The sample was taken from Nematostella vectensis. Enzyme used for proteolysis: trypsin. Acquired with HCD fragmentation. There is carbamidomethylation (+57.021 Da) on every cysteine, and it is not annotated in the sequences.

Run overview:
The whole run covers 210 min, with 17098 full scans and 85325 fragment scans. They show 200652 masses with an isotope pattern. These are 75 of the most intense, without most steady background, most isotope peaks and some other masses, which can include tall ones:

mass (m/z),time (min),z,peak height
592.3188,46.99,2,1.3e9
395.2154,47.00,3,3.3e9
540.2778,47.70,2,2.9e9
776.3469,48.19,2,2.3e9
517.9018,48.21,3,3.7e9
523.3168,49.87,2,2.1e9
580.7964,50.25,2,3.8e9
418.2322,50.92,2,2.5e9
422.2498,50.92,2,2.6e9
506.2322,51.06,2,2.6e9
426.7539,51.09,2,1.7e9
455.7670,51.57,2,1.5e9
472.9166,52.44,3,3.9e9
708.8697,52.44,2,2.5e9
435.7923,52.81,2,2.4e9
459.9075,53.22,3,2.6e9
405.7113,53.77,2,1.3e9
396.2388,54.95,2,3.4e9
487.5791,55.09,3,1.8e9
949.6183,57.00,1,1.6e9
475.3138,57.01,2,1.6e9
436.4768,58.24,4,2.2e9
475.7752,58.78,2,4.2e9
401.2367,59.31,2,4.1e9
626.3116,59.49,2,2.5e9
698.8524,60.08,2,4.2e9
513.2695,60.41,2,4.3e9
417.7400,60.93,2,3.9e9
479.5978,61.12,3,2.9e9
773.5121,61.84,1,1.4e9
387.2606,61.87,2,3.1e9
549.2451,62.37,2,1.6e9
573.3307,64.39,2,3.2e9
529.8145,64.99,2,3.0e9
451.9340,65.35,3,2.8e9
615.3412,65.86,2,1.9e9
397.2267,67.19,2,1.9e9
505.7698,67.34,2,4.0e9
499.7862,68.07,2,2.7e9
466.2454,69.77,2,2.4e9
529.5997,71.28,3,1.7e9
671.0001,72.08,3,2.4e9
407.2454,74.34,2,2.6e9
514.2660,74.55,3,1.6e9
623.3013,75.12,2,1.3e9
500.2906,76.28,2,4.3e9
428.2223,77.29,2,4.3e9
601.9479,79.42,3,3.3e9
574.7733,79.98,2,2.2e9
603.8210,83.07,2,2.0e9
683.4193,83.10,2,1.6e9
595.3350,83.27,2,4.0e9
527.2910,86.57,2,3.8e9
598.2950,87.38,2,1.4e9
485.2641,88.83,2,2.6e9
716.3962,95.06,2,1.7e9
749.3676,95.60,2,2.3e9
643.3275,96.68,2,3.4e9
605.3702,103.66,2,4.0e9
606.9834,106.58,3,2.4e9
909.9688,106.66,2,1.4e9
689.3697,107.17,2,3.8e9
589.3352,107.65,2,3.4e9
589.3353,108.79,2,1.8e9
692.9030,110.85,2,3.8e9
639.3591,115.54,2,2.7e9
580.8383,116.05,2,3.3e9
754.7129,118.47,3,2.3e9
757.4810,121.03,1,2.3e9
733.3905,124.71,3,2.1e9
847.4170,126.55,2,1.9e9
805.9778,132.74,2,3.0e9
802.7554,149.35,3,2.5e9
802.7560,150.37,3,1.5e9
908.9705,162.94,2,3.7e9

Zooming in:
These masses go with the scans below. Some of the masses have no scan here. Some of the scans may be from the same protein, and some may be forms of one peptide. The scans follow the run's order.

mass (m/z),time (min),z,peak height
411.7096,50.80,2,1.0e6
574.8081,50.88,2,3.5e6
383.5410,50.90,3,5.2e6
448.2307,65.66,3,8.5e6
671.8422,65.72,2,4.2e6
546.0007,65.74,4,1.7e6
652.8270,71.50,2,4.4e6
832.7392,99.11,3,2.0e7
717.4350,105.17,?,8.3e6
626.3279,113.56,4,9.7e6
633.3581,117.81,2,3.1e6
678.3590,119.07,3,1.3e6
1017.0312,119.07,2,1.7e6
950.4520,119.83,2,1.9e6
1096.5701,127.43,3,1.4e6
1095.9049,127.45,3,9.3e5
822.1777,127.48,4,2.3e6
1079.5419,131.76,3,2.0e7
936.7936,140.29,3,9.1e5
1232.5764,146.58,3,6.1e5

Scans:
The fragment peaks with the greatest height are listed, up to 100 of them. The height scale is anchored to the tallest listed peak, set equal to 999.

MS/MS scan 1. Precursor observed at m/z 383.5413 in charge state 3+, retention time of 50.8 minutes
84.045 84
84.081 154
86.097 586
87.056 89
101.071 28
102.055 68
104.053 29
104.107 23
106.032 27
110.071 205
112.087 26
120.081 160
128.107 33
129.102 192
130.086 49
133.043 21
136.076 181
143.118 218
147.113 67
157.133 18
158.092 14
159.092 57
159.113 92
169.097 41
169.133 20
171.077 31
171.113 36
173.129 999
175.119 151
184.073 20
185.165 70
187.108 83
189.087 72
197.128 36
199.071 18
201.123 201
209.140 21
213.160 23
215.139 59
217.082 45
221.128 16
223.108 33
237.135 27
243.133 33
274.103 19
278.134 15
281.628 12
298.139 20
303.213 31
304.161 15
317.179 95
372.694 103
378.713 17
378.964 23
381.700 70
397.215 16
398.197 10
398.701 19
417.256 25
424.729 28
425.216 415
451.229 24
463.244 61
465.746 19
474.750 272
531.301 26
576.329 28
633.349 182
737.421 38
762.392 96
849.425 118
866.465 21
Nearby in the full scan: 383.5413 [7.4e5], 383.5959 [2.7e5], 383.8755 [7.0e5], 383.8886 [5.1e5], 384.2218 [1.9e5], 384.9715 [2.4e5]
Possible sequences:
1. SLVSEGLCKR (0.99)
Assignments: 175.119 (y1 +R) | 303.213 (y2 +K) | 463.244 (y3 +C) | 576.329 (y4 +L) | 633.349 (y5 +G) | 317.179 (y5++) | 762.392 (y6 +E) | 381.700 (y6++) | 849.425 (y7 +S) | 425.216 (y7++) | 474.750 (y8++ +V) | 201.123 (b2 +SL) | 158.092 (y1-NH3) | 372.694 (y6-H2O++) | 465.746 (y8-H2O++) | 173.129 (a2) | 143.118 (internal GL-CO) | 159.113 (internal VS-CO) | 169.097 (internal VS-H2O) | 171.113 (internal GL) | 185.165 (internal LV-CO) | 187.108 (internal VS) | 189.087 (internal SE-CO) | 199.071 (internal SE-H2O) | 213.160 (internal LV) | 217.082 (internal SE) | 274.103 (internal SEG) | 84.045 (Imm-E-H2O) | 84.081 (Imm-K-NH3) | 86.097 (Imm-L/I) | 102.055 (Imm-E) | 112.087 (Imm-R-NH3) | 133.043 (Imm-C(cam))

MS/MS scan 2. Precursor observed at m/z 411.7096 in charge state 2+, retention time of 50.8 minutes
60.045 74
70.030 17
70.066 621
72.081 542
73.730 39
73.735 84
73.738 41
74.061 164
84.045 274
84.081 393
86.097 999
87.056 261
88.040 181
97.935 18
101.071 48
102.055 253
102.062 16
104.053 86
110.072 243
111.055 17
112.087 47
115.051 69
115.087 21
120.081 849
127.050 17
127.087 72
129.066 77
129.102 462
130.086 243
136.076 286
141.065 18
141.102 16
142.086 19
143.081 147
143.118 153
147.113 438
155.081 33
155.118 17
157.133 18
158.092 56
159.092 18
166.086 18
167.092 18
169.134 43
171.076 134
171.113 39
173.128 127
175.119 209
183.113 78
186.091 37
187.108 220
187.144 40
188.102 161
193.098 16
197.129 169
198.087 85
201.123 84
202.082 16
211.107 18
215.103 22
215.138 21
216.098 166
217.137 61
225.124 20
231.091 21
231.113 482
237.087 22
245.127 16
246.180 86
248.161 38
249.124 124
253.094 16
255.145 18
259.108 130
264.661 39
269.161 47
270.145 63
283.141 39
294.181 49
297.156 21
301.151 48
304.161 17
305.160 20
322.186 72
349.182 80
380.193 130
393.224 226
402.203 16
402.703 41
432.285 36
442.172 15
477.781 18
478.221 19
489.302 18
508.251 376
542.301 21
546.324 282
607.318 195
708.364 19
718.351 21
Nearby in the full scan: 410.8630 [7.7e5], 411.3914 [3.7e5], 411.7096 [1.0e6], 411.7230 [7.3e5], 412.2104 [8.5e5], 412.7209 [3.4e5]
Possible sequences:
1. NTVDAFR (0.99)
Assignments: 175.119 (y1 +R) | 322.186 (y2 +F) | 393.224 (y3 +A) | 508.251 (y4 +D) | 607.318 (y5 +V) | 304.161 (y5++) | 708.364 (y6 +T) | 216.098 (b2 +NT) | 158.092 (y1-NH3) | 305.160 (y2-NH3) | 198.087 (b2-H2O) | 297.156 (b3-H2O) | 87.056 (a1) | 188.102 (a2) | 402.703 (precursor-H2O++) | 72.081 (Imm-V) | 74.061 (Imm-T) | 88.040 (Imm-D) | 112.087 (Imm-R-NH3) | 120.081 (Imm-F)

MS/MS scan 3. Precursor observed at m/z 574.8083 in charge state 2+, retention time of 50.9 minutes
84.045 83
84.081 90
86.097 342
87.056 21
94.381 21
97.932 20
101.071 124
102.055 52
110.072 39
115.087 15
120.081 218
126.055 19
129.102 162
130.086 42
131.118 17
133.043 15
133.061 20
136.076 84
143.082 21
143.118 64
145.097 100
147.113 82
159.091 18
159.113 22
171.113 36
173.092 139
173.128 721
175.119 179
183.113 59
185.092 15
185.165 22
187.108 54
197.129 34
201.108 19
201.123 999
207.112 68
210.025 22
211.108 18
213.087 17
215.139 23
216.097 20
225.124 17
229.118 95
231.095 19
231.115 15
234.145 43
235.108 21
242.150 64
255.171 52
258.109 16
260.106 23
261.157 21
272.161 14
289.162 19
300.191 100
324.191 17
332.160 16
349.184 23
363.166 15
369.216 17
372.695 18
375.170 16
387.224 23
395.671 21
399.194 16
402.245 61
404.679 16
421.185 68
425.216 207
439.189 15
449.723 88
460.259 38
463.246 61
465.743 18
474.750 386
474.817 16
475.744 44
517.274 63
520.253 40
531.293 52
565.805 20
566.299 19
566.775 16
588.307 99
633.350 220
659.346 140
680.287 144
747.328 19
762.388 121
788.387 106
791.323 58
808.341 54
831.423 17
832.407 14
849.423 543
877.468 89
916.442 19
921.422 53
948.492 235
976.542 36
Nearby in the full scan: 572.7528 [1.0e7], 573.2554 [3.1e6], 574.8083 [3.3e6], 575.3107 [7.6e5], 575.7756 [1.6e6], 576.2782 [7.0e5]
Same neutral mass as scan 1, in a different charge state and at about the same time. Shared peaks include that scan's b2, y1, y3, y5, y6, y7, y7++ and y8++.
Possible sequences:
1. SLVSEGLCKR (0.99)
Assignments: 175.119 (y1 +R) | 463.246 (y3 +CK) | 633.350 (y5 +GL) | 762.388 (y6 +E) | 849.423 (y7 +S) | 425.216 (y7++) | 948.492 (y8 +V) | 474.750 (y8++) | 531.293 (y9++ +L) | 201.123 (b2 +SL) | 300.191 (b3 +V) | 387.224 (b4 +S) | 372.695 (y6-H2O++) | 465.743 (y8-H2O++) | 183.113 (b2-H2O) | 369.216 (b4-H2O) | 173.128 (a2) | 565.805 (precursor-H2O++) | 566.299 (precursor-NH3++) | 143.118 (internal GL-CO) | 159.113 (internal VS-CO) | 171.113 (internal GL) | 187.108 (internal VS) | 84.045 (Imm-E-H2O) | 84.081 (Imm-K-NH3) | 86.097 (Imm-L/I) | 102.055 (Imm-E) | 133.043 (Imm-C(cam))

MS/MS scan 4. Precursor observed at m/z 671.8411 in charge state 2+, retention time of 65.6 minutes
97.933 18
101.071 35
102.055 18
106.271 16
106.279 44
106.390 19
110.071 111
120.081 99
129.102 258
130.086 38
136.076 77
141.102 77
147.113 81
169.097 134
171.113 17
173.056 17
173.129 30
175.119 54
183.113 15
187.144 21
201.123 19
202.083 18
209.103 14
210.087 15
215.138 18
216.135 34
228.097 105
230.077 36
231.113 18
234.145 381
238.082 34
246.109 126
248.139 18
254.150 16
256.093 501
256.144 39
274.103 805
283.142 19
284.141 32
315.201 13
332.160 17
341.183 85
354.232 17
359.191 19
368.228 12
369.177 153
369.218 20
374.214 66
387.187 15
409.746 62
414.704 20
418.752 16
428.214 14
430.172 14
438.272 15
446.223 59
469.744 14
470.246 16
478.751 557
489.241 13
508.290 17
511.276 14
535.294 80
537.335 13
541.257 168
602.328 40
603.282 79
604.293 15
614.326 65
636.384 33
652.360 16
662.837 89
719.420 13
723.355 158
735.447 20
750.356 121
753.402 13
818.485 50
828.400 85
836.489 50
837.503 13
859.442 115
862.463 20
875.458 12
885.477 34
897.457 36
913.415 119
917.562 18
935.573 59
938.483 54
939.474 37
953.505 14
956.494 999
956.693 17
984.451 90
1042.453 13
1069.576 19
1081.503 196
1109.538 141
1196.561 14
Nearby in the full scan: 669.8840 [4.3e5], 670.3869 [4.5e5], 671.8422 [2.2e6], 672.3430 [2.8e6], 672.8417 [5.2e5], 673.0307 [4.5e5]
Possible sequences:
1. DGTLPWARPDSK (0.99)
Assignments: 147.113 (y1 +K) | 234.145 (y2 +S) | 446.223 (y4 +PD) | 602.328 (y5 +R) | 859.442 (y7 +WA) | 956.494 (y8 +P) | 478.751 (y8++) | 1069.576 (y9 +L) | 535.294 (y9++) | 614.326 (y11++ +GT) | 173.056 (b2 +DG) | 274.103 (b3 +T) | 387.187 (b4 +L) | 897.457 (b8) | 1109.538 (b10 +PD) | 1196.561 (b11 +S) | 129.102 (y1-H2O) | 130.086 (y1-NH3) | 216.135 (y2-H2O) | 428.214 (y4-H2O) | 938.483 (y8-H2O) | 939.474 (y8-NH3) | 469.744 (y8-H2O++) | 256.093 (b3-H2O) | 369.177 (b4-H2O) | 489.241 (b9-NH3++) | 246.109 (a3) | 359.191 (a4) | 662.837 (precursor-H2O++) | 187.144 (internal TL-CO) | 215.138 (internal TL) | 256.144 (internal PW-CO) | 284.141 (internal PW) | 511.276 (internal PWAR) | 723.355 (internal PWARPD) | 470.246 (y8-H2O++ isotope)

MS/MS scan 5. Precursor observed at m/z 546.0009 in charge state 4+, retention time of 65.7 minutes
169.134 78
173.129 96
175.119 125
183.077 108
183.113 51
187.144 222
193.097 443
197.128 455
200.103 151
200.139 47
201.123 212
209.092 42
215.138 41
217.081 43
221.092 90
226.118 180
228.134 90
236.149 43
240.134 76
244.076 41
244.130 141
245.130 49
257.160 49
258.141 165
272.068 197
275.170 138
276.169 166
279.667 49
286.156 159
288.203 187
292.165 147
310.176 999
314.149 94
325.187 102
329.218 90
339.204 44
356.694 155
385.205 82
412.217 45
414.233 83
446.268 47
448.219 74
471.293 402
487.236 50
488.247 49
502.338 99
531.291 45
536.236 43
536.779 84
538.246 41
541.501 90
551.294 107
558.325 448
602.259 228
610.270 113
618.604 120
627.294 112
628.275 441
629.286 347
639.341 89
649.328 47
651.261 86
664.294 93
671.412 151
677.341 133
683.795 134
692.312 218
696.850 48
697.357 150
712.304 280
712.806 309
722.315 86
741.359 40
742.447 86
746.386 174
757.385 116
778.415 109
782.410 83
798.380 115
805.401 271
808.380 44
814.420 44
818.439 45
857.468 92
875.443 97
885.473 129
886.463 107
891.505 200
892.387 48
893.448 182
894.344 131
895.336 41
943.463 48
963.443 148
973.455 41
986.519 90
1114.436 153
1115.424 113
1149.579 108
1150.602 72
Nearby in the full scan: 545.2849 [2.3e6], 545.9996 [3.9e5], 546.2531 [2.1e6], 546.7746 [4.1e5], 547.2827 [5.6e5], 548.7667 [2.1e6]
Possible sequences:
1. QCIKDIGYDDSEKGFDYK (0.90)
Assignments: 310.176 (y2 +YK) | 629.286 (y5 +GFD) | 757.385 (y6 +K) | 973.455 (y8 +SE) | 487.236 (y8++) | 602.259 (y10++ +DD) | 683.795 (y11++ +Y) | 712.304 (y12++ +G) | 712.806 (b12++) | 292.165 (y2-H2O) | 536.236 (y9-NH3++) | 272.068 (b2-NH3) | 627.294 (b5-H2O) | 628.275 (b5-NH3) | 314.149 (b5-H2O++) | 741.359 (b6-NH3) | 798.380 (b7-NH3) | 538.246 (b9-H2O++) | 541.501 (precursor-H2O++++) | 414.233 (internal KDIG) | 448.219 (internal KGFD)

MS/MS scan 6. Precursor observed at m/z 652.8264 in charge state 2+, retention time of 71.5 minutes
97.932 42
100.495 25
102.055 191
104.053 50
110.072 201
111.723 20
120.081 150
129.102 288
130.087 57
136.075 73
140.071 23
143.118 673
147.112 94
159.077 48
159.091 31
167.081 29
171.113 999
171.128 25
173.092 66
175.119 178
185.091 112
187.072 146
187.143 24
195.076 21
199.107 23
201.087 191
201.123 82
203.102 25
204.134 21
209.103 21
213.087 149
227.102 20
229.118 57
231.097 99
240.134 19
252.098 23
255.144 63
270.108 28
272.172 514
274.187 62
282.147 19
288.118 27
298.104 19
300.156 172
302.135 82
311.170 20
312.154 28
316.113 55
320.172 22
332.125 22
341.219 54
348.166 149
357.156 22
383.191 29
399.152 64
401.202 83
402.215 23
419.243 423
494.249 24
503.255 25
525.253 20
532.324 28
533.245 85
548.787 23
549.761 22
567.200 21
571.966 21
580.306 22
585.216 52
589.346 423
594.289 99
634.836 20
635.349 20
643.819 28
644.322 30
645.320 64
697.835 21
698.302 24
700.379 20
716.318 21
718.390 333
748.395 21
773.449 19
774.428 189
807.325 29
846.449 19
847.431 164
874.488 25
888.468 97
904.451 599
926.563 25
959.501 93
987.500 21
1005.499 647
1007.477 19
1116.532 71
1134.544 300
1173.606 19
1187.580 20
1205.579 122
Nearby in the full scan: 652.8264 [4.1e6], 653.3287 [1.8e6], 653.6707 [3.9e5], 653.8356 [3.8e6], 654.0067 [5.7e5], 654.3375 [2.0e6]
Possible sequences:
1. VAETGEEGLFPR (0.99)
Assignments: 175.119 (y1 +R) | 272.172 (y2 +P) | 419.243 (y3 +F) | 532.324 (y4 +L) | 589.346 (y5 +G) | 718.390 (y6 +E) | 847.431 (y7 +E) | 904.451 (y8 +G) | 1005.499 (y9 +T) | 503.255 (y9++) | 1134.544 (y10 +E) | 1205.579 (y11 +A) | 171.113 (b2 +VA) | 300.156 (b3 +E) | 401.202 (b4 +T) | 255.144 (y2-NH3) | 402.215 (y3-NH3) | 700.379 (y6-H2O) | 494.249 (y9-H2O++) | 1116.532 (y10-H2O) | 1187.580 (y11-H2O) | 594.289 (y11-H2O++) | 282.147 (b3-H2O) | 383.191 (b4-H2O) | 698.302 (b7-H2O) | 143.118 (a2) | 643.819 (precursor-H2O++) | 159.077 (internal TG) | 173.092 (internal AE-CO) | 187.072 (internal GE) | 201.087 (internal AE) | 203.102 (internal ET-CO) | 213.087 (internal ET-H2O) | 231.097 (internal ET) | 270.108 (internal ETG-H2O) | 288.118 (internal ETG) | 298.104 (internal GEE-H2O) | 302.135 (internal AET) | 316.113 (internal GEE) | 102.055 (Imm-E) | 120.081 (Imm-F) | 644.322 (precursor-H2O++ isotope)

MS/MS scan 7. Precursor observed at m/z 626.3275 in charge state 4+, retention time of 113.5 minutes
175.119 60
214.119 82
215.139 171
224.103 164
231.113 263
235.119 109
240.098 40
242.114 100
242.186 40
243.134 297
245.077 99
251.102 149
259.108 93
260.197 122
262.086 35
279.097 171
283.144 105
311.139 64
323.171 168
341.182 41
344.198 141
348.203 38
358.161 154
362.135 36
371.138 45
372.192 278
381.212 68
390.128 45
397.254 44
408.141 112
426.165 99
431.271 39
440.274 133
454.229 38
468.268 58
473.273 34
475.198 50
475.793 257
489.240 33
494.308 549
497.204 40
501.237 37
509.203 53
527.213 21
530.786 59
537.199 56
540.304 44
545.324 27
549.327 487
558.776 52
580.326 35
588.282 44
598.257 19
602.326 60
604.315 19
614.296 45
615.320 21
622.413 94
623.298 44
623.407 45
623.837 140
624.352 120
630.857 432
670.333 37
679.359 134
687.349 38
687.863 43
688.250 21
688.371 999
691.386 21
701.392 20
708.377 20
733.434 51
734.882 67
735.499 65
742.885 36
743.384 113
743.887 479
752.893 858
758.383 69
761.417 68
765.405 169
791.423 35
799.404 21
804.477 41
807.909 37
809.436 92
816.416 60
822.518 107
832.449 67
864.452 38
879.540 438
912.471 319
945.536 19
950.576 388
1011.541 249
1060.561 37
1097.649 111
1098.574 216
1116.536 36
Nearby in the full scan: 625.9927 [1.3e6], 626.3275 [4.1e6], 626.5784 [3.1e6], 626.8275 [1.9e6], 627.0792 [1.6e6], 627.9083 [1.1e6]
Possible sequences:
1. TCNVLVALEQQSVDIAHGVHVGR (0.90)
Assignments: 175.119 (y1 +R) | 468.268 (y4 +HVG) | 624.352 (y6 +GV) | 761.417 (y7 +H) | 381.212 (y7++) | 832.449 (y8 +A) | 945.536 (y9 +I) | 473.273 (y9++) | 1060.561 (y10 +D) | 530.786 (y10++) | 580.326 (y11++ +V) | 623.837 (y12++ +S) | 687.863 (y13++ +Q) | 816.416 (y15++ +EQ) | 262.086 (b2 +TC) | 475.198 (b4 +NV) | 588.282 (b5 +L) | 687.349 (b6 +V) | 758.383 (b7 +A) | 615.320 (y12-NH3++) | 742.885 (y14-H2O++) | 743.384 (y14-NH3++) | 807.909 (y15-NH3++) | 864.452 (y16-NH3++)

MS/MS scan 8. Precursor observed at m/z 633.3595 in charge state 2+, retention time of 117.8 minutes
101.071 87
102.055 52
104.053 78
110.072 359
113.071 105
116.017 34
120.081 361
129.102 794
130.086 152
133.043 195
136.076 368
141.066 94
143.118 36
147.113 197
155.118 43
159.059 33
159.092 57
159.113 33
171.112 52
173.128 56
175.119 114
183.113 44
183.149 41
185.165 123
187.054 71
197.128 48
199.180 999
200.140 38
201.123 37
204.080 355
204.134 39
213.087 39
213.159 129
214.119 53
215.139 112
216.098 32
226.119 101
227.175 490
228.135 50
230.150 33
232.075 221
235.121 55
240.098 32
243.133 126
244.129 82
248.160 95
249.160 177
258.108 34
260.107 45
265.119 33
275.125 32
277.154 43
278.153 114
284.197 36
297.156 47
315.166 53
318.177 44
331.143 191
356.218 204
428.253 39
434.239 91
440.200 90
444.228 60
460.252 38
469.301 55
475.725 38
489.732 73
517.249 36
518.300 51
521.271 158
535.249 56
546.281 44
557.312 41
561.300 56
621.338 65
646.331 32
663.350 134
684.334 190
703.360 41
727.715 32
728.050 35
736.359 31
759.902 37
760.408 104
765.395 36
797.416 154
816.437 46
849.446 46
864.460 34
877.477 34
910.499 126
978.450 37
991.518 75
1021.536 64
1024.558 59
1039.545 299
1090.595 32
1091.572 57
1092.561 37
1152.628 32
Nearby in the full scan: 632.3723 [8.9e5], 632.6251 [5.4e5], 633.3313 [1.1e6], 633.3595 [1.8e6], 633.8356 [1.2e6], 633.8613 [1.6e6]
Possible sequences:
1. IIELLYSWTK (0.99)
Assignments: 147.113 (y1 +K) | 248.160 (y2 +T) | 434.239 (y3 +W) | 521.271 (y4 +S) | 684.334 (y5 +Y) | 797.416 (y6 +L) | 910.499 (y7 +L) | 1039.545 (y8 +E) | 1152.628 (y9 +I) | 227.175 (b2 +II) | 356.218 (b3 +E) | 469.301 (b4 +L) | 129.102 (y1-H2O) | 130.086 (y1-NH3) | 230.150 (y2-H2O) | 1021.536 (y8-H2O) | 199.180 (a2) | 102.055 (Imm-E) | 136.076 (Imm-Y) | 159.092 (Imm-W)

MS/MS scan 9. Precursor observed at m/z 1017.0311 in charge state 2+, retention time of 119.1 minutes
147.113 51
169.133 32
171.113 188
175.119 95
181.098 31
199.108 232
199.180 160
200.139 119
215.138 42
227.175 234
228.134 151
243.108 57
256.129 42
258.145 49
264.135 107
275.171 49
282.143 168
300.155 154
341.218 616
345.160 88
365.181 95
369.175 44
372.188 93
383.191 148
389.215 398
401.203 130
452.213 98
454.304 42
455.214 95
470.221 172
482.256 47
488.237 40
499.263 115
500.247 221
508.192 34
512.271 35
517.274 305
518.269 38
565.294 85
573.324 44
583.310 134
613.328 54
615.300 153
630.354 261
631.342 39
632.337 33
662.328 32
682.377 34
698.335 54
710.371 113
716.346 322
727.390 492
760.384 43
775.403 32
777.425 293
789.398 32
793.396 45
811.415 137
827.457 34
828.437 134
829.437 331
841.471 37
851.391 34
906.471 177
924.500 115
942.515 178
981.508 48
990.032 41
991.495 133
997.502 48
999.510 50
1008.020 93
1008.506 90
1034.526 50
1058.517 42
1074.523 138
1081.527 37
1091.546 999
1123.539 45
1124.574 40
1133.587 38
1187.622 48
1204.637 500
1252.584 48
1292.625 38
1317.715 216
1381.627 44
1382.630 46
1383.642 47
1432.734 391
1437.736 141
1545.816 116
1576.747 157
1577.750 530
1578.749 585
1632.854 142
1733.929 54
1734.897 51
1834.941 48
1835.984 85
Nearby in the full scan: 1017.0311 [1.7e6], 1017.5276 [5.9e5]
Possible sequences:
1. TPTTSLDLLGQEFLQNQK (0.99)
Assignments: 147.113 (y1 +K) | 275.171 (y2 +Q) | 389.215 (y3 +N) | 517.274 (y4 +Q) | 630.354 (y5 +L) | 777.425 (y6 +F) | 906.471 (y7 +E) | 1034.526 (y8 +Q) | 1091.546 (y9 +G) | 1204.637 (y10 +L) | 1317.715 (y11 +L) | 1432.734 (y12 +D) | 1545.816 (y13 +L) | 1632.854 (y14 +S) | 1733.929 (y15 +T) | 1834.941 (y16 +T) | 199.108 (b2 +TP) | 300.155 (b3 +T) | 401.203 (b4 +T) | 488.237 (b5 +S) | 716.346 (b7 +LD) | 829.437 (b8 +L) | 942.515 (b9 +L) | 258.145 (y2-NH3) | 372.188 (y3-NH3) | 499.263 (y4-H2O) | 500.247 (y4-NH3) | 613.328 (y5-NH3) | 1074.523 (y9-NH3) | 1187.622 (y10-NH3) | 181.098 (b2-H2O) | 282.143 (b3-H2O) | 383.191 (b4-H2O) | 470.221 (b5-H2O) | 583.310 (b6-H2O) | 698.335 (b7-H2O) | 811.415 (b8-H2O) | 924.500 (b9-H2O) | 981.508 (b10-H2O) | 171.113 (a2) | 1008.020 (precursor-H2O++) | 1008.506 (precursor-NH3++) | 199.180 (internal LL-CO) | 227.175 (internal LL) | 243.108 (internal QN) | 615.300 (internal PTTSLD)

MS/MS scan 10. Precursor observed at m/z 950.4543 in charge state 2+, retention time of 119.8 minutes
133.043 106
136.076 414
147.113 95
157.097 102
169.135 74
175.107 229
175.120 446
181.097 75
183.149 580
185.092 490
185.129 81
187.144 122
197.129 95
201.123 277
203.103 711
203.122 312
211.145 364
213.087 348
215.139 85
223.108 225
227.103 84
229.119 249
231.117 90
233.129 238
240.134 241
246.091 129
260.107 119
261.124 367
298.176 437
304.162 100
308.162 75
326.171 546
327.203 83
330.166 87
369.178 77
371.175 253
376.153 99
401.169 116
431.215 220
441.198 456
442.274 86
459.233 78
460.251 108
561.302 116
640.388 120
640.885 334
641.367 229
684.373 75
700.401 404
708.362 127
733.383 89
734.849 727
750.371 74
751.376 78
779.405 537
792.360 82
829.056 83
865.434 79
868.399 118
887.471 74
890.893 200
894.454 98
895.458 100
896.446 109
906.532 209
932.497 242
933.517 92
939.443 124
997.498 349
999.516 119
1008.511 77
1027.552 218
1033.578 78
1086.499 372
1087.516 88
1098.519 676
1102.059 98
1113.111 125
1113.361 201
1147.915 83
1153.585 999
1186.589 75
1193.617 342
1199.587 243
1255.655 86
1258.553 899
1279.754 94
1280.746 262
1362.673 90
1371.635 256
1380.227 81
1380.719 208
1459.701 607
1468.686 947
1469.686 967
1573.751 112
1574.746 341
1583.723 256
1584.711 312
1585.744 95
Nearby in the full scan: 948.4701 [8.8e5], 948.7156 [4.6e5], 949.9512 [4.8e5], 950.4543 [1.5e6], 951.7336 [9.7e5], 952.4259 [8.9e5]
Possible sequences:
1. DPIDPYLFAYEETQAK (0.99)
Assignments: 147.113 (y1 +K) | 868.399 (y7) | 939.443 (y8 +A) | 1086.499 (y9 +F) | 1199.587 (y10 +L) | 1362.673 (y11 +Y) | 1459.701 (y12 +P) | 1574.746 (y13 +D) | 213.087 (b2 +DP) | 326.171 (b3 +I) | 441.198 (b4 +D) | 201.123 (y2-NH3) | 308.162 (b3-H2O) | 185.092 (a2) | 298.176 (a3) | 376.153 (internal DPY) | 136.076 (Imm-Y)

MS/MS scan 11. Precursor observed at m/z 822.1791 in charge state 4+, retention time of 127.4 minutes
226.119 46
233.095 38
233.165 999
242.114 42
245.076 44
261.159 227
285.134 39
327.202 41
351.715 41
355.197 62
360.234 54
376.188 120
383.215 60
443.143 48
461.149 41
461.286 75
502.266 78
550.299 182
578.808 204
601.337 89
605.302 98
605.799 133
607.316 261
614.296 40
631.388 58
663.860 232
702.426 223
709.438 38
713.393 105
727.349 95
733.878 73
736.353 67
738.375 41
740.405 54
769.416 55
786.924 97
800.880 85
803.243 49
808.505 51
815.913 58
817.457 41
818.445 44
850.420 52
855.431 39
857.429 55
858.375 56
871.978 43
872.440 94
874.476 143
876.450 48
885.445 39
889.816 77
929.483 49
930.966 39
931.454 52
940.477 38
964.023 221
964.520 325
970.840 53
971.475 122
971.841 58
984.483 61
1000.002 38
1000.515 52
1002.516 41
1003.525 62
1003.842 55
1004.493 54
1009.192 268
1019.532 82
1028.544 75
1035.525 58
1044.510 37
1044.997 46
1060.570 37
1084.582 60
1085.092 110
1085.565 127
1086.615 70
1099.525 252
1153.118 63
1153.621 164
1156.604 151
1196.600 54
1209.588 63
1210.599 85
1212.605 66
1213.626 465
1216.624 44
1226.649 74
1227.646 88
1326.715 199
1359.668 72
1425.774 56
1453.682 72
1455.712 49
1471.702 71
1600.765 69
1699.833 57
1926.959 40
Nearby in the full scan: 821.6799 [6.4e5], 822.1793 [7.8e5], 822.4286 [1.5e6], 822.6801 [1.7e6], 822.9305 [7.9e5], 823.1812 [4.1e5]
Possible sequences:
1. FLDEDTIFHLQPSGLFVIGGPQGDAGLTGRK (0.99)
Assignments: 360.234 (y3 +GRK) | 461.286 (y4 +T) | 631.388 (y6 +GL) | 702.426 (y7 +A) | 351.715 (y7++) | 817.457 (y8 +D) | 874.476 (y9 +G) | 1002.516 (y10 +Q) | 550.299 (y11++ +P) | 1156.604 (y12 +G) | 578.808 (y12++) | 1213.626 (y13 +G) | 607.316 (y13++) | 1326.715 (y14 +I) | 663.860 (y14++) | 1425.774 (y15 +V) | 713.393 (y15++) | 786.924 (y16++ +F) | 871.978 (y18++ +GL) | 964.023 (y20++ +PS) | 1084.582 (y22++ +LQ) | 1153.118 (y23++ +H) | 1226.649 (y24++ +F) | 970.840 (y28+++) | 1009.192 (y29+++ +D) | 261.159 (b2 +FL) | 376.188 (b3 +D) | 1359.668 (b11) | 1600.765 (b14 +PSG) | 800.880 (b14++) | 857.429 (b15++ +L) | 930.966 (b16++ +F) | 1196.600 (y13-NH3) | 1019.532 (y21-NH3++) | 971.475 (b17-H2O++) | 1028.544 (b18-NH3++) | 1085.565 (b20-NH3++) | 233.165 (a2) | 226.119 (internal QP) | 242.114 (internal PSG) | 245.076 (internal DE) | 285.134 (internal FH) | 327.202 (internal VIGG) | 355.197 (internal PSGL) | 461.149 (internal DEDT) | 502.266 (internal PSGLF) | 601.337 (internal PSGLFV) | 964.520 (y20++ isotope) | 1085.092 (y22++ isotope) | 1153.621 (y23++ isotope)

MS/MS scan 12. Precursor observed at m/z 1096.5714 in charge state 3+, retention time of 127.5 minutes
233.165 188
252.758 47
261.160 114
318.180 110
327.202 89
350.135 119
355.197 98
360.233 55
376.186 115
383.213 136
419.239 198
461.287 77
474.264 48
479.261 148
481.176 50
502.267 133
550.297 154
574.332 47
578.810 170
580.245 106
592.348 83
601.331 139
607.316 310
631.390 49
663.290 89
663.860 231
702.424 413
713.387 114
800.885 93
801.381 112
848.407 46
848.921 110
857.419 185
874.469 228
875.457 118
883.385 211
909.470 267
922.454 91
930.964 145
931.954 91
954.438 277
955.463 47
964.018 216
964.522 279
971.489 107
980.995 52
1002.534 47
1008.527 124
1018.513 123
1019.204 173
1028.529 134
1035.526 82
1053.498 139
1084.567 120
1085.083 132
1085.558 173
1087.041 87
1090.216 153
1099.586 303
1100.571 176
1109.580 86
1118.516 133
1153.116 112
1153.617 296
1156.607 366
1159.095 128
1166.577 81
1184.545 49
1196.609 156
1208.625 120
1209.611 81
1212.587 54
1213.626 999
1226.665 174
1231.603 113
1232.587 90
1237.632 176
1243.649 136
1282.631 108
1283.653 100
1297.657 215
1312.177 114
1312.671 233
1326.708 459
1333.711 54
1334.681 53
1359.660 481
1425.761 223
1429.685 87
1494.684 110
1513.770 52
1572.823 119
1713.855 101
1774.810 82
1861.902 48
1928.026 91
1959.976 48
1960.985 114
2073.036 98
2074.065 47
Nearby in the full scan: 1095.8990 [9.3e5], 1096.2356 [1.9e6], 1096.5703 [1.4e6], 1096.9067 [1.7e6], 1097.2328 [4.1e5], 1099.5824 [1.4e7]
Possible sequences:
1. FLDEDTIFHLQPSGLFVIGGPQGDAGLTGRK isolated at M+2 (0.99)
Assignments: 360.233 (y3 +GRK) | 461.287 (y4 +T) | 631.390 (y6 +GL) | 702.424 (y7 +A) | 874.469 (y9 +GD) | 1002.534 (y10 +Q) | 1099.586 (y11 +P) | 550.297 (y11++) | 1156.607 (y12 +G) | 578.810 (y12++) | 1213.626 (y13 +G) | 607.316 (y13++) | 1326.708 (y14 +I) | 663.860 (y14++) | 1425.761 (y15 +V) | 713.387 (y15++) | 1572.823 (y16 +F) | 964.018 (y20++) | 1153.116 (y23++ +HLQ) | 1226.665 (y24++ +F) | 1333.711 (y26++ +TI) | 261.160 (b2 +FL) | 376.186 (b3 +D) | 1118.516 (b9) | 1231.603 (b10 +L) | 1359.660 (b11 +Q) | 800.885 (b14++ +PSG) | 1713.855 (b15 +L) | 857.419 (b15++) | 930.964 (b16++ +F) | 1959.976 (b17 +V) | 2073.036 (b18 +I) | 1196.609 (y13-NH3) | 848.407 (b15-H2O++) | 848.921 (b15-NH3++) | 922.454 (b16-NH3++) | 971.489 (b17-H2O++) | 1028.529 (b18-NH3++) | 1085.558 (b20-NH3++) | 1283.653 (b24-H2O++) | 233.165 (a2) | 1090.216 (precursor-NH3+++) | 318.180 (internal GLF) | 327.202 (internal VIGG) | 355.197 (internal PSGL) | 502.267 (internal PSGLF) | 601.331 (internal PSGLFV) | 801.381 (b14++ isotope) | 964.522 (y20++ isotope) | 1153.617 (y23++ isotope) | 1960.985 (b17 isotope)

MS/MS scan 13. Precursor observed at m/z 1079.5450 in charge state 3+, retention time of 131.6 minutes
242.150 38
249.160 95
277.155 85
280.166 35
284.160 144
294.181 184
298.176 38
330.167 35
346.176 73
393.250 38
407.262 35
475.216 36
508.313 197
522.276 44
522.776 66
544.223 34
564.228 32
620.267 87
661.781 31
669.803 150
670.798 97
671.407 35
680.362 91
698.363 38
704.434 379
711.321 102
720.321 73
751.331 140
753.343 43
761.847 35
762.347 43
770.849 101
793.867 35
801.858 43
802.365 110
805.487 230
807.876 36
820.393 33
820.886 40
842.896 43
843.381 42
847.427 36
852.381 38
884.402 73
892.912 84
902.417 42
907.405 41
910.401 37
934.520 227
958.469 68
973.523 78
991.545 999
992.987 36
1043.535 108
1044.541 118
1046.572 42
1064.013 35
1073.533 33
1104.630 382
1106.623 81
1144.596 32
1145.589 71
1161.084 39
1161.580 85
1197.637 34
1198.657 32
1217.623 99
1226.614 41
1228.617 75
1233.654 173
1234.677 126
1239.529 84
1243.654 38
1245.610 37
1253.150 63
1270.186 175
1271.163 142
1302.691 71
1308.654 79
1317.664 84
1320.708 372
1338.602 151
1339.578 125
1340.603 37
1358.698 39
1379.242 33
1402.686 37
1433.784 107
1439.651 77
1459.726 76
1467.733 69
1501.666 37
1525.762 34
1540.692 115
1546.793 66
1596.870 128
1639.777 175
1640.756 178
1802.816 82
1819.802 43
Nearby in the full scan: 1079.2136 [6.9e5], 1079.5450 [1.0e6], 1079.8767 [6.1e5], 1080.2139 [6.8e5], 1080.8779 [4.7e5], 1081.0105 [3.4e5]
Possible sequences: not identified

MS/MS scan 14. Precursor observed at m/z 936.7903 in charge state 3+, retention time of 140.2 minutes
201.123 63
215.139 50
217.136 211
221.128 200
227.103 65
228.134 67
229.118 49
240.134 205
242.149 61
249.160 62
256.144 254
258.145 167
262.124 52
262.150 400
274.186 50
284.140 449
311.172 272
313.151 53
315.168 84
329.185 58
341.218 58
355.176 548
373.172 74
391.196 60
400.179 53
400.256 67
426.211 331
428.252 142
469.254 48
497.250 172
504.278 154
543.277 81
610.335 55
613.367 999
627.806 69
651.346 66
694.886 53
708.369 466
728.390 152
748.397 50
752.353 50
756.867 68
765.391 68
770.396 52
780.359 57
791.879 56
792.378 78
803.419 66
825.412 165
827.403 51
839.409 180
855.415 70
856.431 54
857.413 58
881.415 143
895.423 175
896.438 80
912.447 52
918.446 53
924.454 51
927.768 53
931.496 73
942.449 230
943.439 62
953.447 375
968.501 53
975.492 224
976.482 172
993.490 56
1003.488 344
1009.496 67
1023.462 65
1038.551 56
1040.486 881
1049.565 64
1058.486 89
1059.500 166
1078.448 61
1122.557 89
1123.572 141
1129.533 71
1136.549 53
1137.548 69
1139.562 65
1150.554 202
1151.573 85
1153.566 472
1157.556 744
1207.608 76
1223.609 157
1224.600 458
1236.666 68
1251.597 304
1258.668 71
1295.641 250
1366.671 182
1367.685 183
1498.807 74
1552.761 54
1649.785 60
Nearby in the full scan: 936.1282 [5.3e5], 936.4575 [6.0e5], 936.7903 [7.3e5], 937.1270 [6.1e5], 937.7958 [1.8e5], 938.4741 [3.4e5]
Possible sequences:
1. YLTKEEMYVPWAAALSNMGFLESR isolated at M+2 (0.99)
Assignments: 262.150 (y2 +SR) | 391.196 (y3 +E) | 504.278 (y4 +L) | 651.346 (y5 +F) | 708.369 (y6 +G) | 839.409 (y7 +M) | 953.447 (y8 +N) | 1040.486 (y9 +S) | 1153.566 (y10 +L) | 1224.600 (y11 +A) | 1295.641 (y12 +A) | 1366.671 (y13 +A) | 1552.761 (y14 +W) | 825.412 (y15++ +P) | 895.423 (b7) | 1058.486 (b8 +Y) | 1157.556 (b9 +V) | 627.806 (b10++ +P) | 791.879 (b13++ +WAA) | 827.403 (b14++ +A) | 1023.462 (y9-NH3) | 1136.549 (y10-NH3) | 918.446 (b16-H2O++) | 249.160 (a2) | 315.168 (internal LSN) | 355.176 (internal PWA) | 426.211 (internal PWAA) | 497.250 (internal PWAAA) | 610.335 (internal PWAAAL) | 792.378 (b13++ isotope) | 1137.548 (y10-NH3 isotope) | 1367.685 (y13 isotope)

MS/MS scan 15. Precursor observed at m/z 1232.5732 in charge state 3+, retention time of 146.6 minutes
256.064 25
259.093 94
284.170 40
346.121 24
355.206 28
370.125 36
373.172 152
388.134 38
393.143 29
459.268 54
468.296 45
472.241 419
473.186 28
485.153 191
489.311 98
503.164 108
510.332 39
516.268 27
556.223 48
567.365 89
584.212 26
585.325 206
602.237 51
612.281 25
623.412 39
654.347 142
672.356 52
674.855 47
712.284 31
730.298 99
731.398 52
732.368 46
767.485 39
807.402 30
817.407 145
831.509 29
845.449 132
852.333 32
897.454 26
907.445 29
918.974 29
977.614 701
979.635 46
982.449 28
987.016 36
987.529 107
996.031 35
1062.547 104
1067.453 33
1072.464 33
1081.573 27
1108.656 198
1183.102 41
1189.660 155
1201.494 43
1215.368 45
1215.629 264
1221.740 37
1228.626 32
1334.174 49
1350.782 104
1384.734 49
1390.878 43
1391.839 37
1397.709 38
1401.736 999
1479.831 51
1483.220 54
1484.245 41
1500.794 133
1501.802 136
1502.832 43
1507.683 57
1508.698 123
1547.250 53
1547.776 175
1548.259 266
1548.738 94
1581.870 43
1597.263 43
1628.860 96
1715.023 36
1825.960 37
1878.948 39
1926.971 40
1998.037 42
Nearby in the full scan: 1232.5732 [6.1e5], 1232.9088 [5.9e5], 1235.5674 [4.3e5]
Possible sequences:
1. EEEDVGAGDQGLMFGYATDETEELMPLTVVLAHK isolated at M+1 (0.65)
2. other (0.35)
Assignments: 284.170 (y2 +HK) | 355.206 (y3 +A) | 468.296 (y4 +L) | 567.365 (y5 +V) | 767.485 (y7 +TV) | 977.614 (y9 +PL) | 489.311 (y9++) | 1108.656 (y10 +M) | 1221.740 (y11 +L) | 1350.782 (y12 +E) | 1479.831 (y13 +E) | 1483.220 (y27++) | 1547.250 (y29++ +GA) | 259.093 (b2 +EE) | 388.134 (b3 +E) | 503.164 (b4 +D) | 602.237 (b5 +V) | 730.298 (b7 +GA) | 370.125 (b3-H2O) | 485.153 (b4-H2O) | 584.212 (b5-H2O) | 712.284 (b7-H2O) | 473.186 (internal EEDV) | 510.332 (internal PLTVV) | 623.412 (internal PLTVVL)

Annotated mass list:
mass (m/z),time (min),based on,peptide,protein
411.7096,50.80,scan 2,NTVDAFR,MHD domain-containing protein (A7S370)
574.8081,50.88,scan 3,SLVSEGLCKR,S-adenosylmethionine synthase (A7SEP5)
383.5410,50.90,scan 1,SLVSEGLCKR,S-adenosylmethionine synthase (A7SEP5)
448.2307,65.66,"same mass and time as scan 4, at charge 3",DGTLPWARPDSK,S-adenosylmethionine synthase (A7SEP5)
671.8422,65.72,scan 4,DGTLPWARPDSK,S-adenosylmethionine synthase (A7SEP5)
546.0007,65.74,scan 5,QCIKDIGYDDSEKGFDYK,S-adenosylmethionine synthase (A7SEP5)
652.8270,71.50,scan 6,VAETGEEGLFPR,SH3 domain-containing protein (A7T2F6)
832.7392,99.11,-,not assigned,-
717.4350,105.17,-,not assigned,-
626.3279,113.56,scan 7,TCNVLVALEQQSVDIAHGVHVGR,S-adenosylmethionine synthase (A7SEP5)
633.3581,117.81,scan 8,IIELLYSWTK,ADP-ribosylation factor-binding protein GGA1 (A7RUG6)
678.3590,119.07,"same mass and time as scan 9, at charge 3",TPTTSLDLLGQEFLQNQK,ADP-ribosylation factor-binding protein GGA1 (A7RUG6)
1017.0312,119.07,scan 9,TPTTSLDLLGQEFLQNQK,ADP-ribosylation factor-binding protein GGA1 (A7RUG6)
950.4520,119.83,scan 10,DPIDPYLFAYEETQAK,ADP-ribosylation factor-binding protein GGA1 (A7RUG6)
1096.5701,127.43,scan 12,FLDEDTIFHLQPSGLFVIGGPQGDAGLTGRK isolated at M+2,S-adenosylmethionine synthase (A7SEP5)
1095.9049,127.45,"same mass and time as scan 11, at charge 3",FLDEDTIFHLQPSGLFVIGGPQGDAGLTGRK,S-adenosylmethionine synthase (A7SEP5)
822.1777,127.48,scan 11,FLDEDTIFHLQPSGLFVIGGPQGDAGLTGRK,S-adenosylmethionine synthase (A7SEP5)
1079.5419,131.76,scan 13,not assigned,-
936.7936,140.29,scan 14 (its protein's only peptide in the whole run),YLTKEEMYVPWAAALSNMGFLESR isolated at M+2,Aminopeptidase (A7S394) (rests on one peptide)
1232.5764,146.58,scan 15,EEEDVGAGDQGLMFGYATDETEELMPLTVVLAHK isolated at M+1 (uncertain),"S-adenosylmethionine synthase (A7SEP5), if the peptide is right"

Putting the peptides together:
- Scans 1, 3, 4, 5, 7, 11 and 12: 5 peptides of S-adenosylmethionine synthase (NEMVEDRAFT_v1g237177, A7SEP5). These scans cover residues 98-138, 183-194, 248-278 and 317-326 of its 407 residues. Scan 15 may belong here too.
- Scans 8, 9 and 10: 3 peptides of ADP-ribosylation factor-binding protein GGA1 (NEMVEDRAFT_v1g240781, A7RUG6). These scans cover residues 110-119, 143-158 and 491-508 of its 723 residues.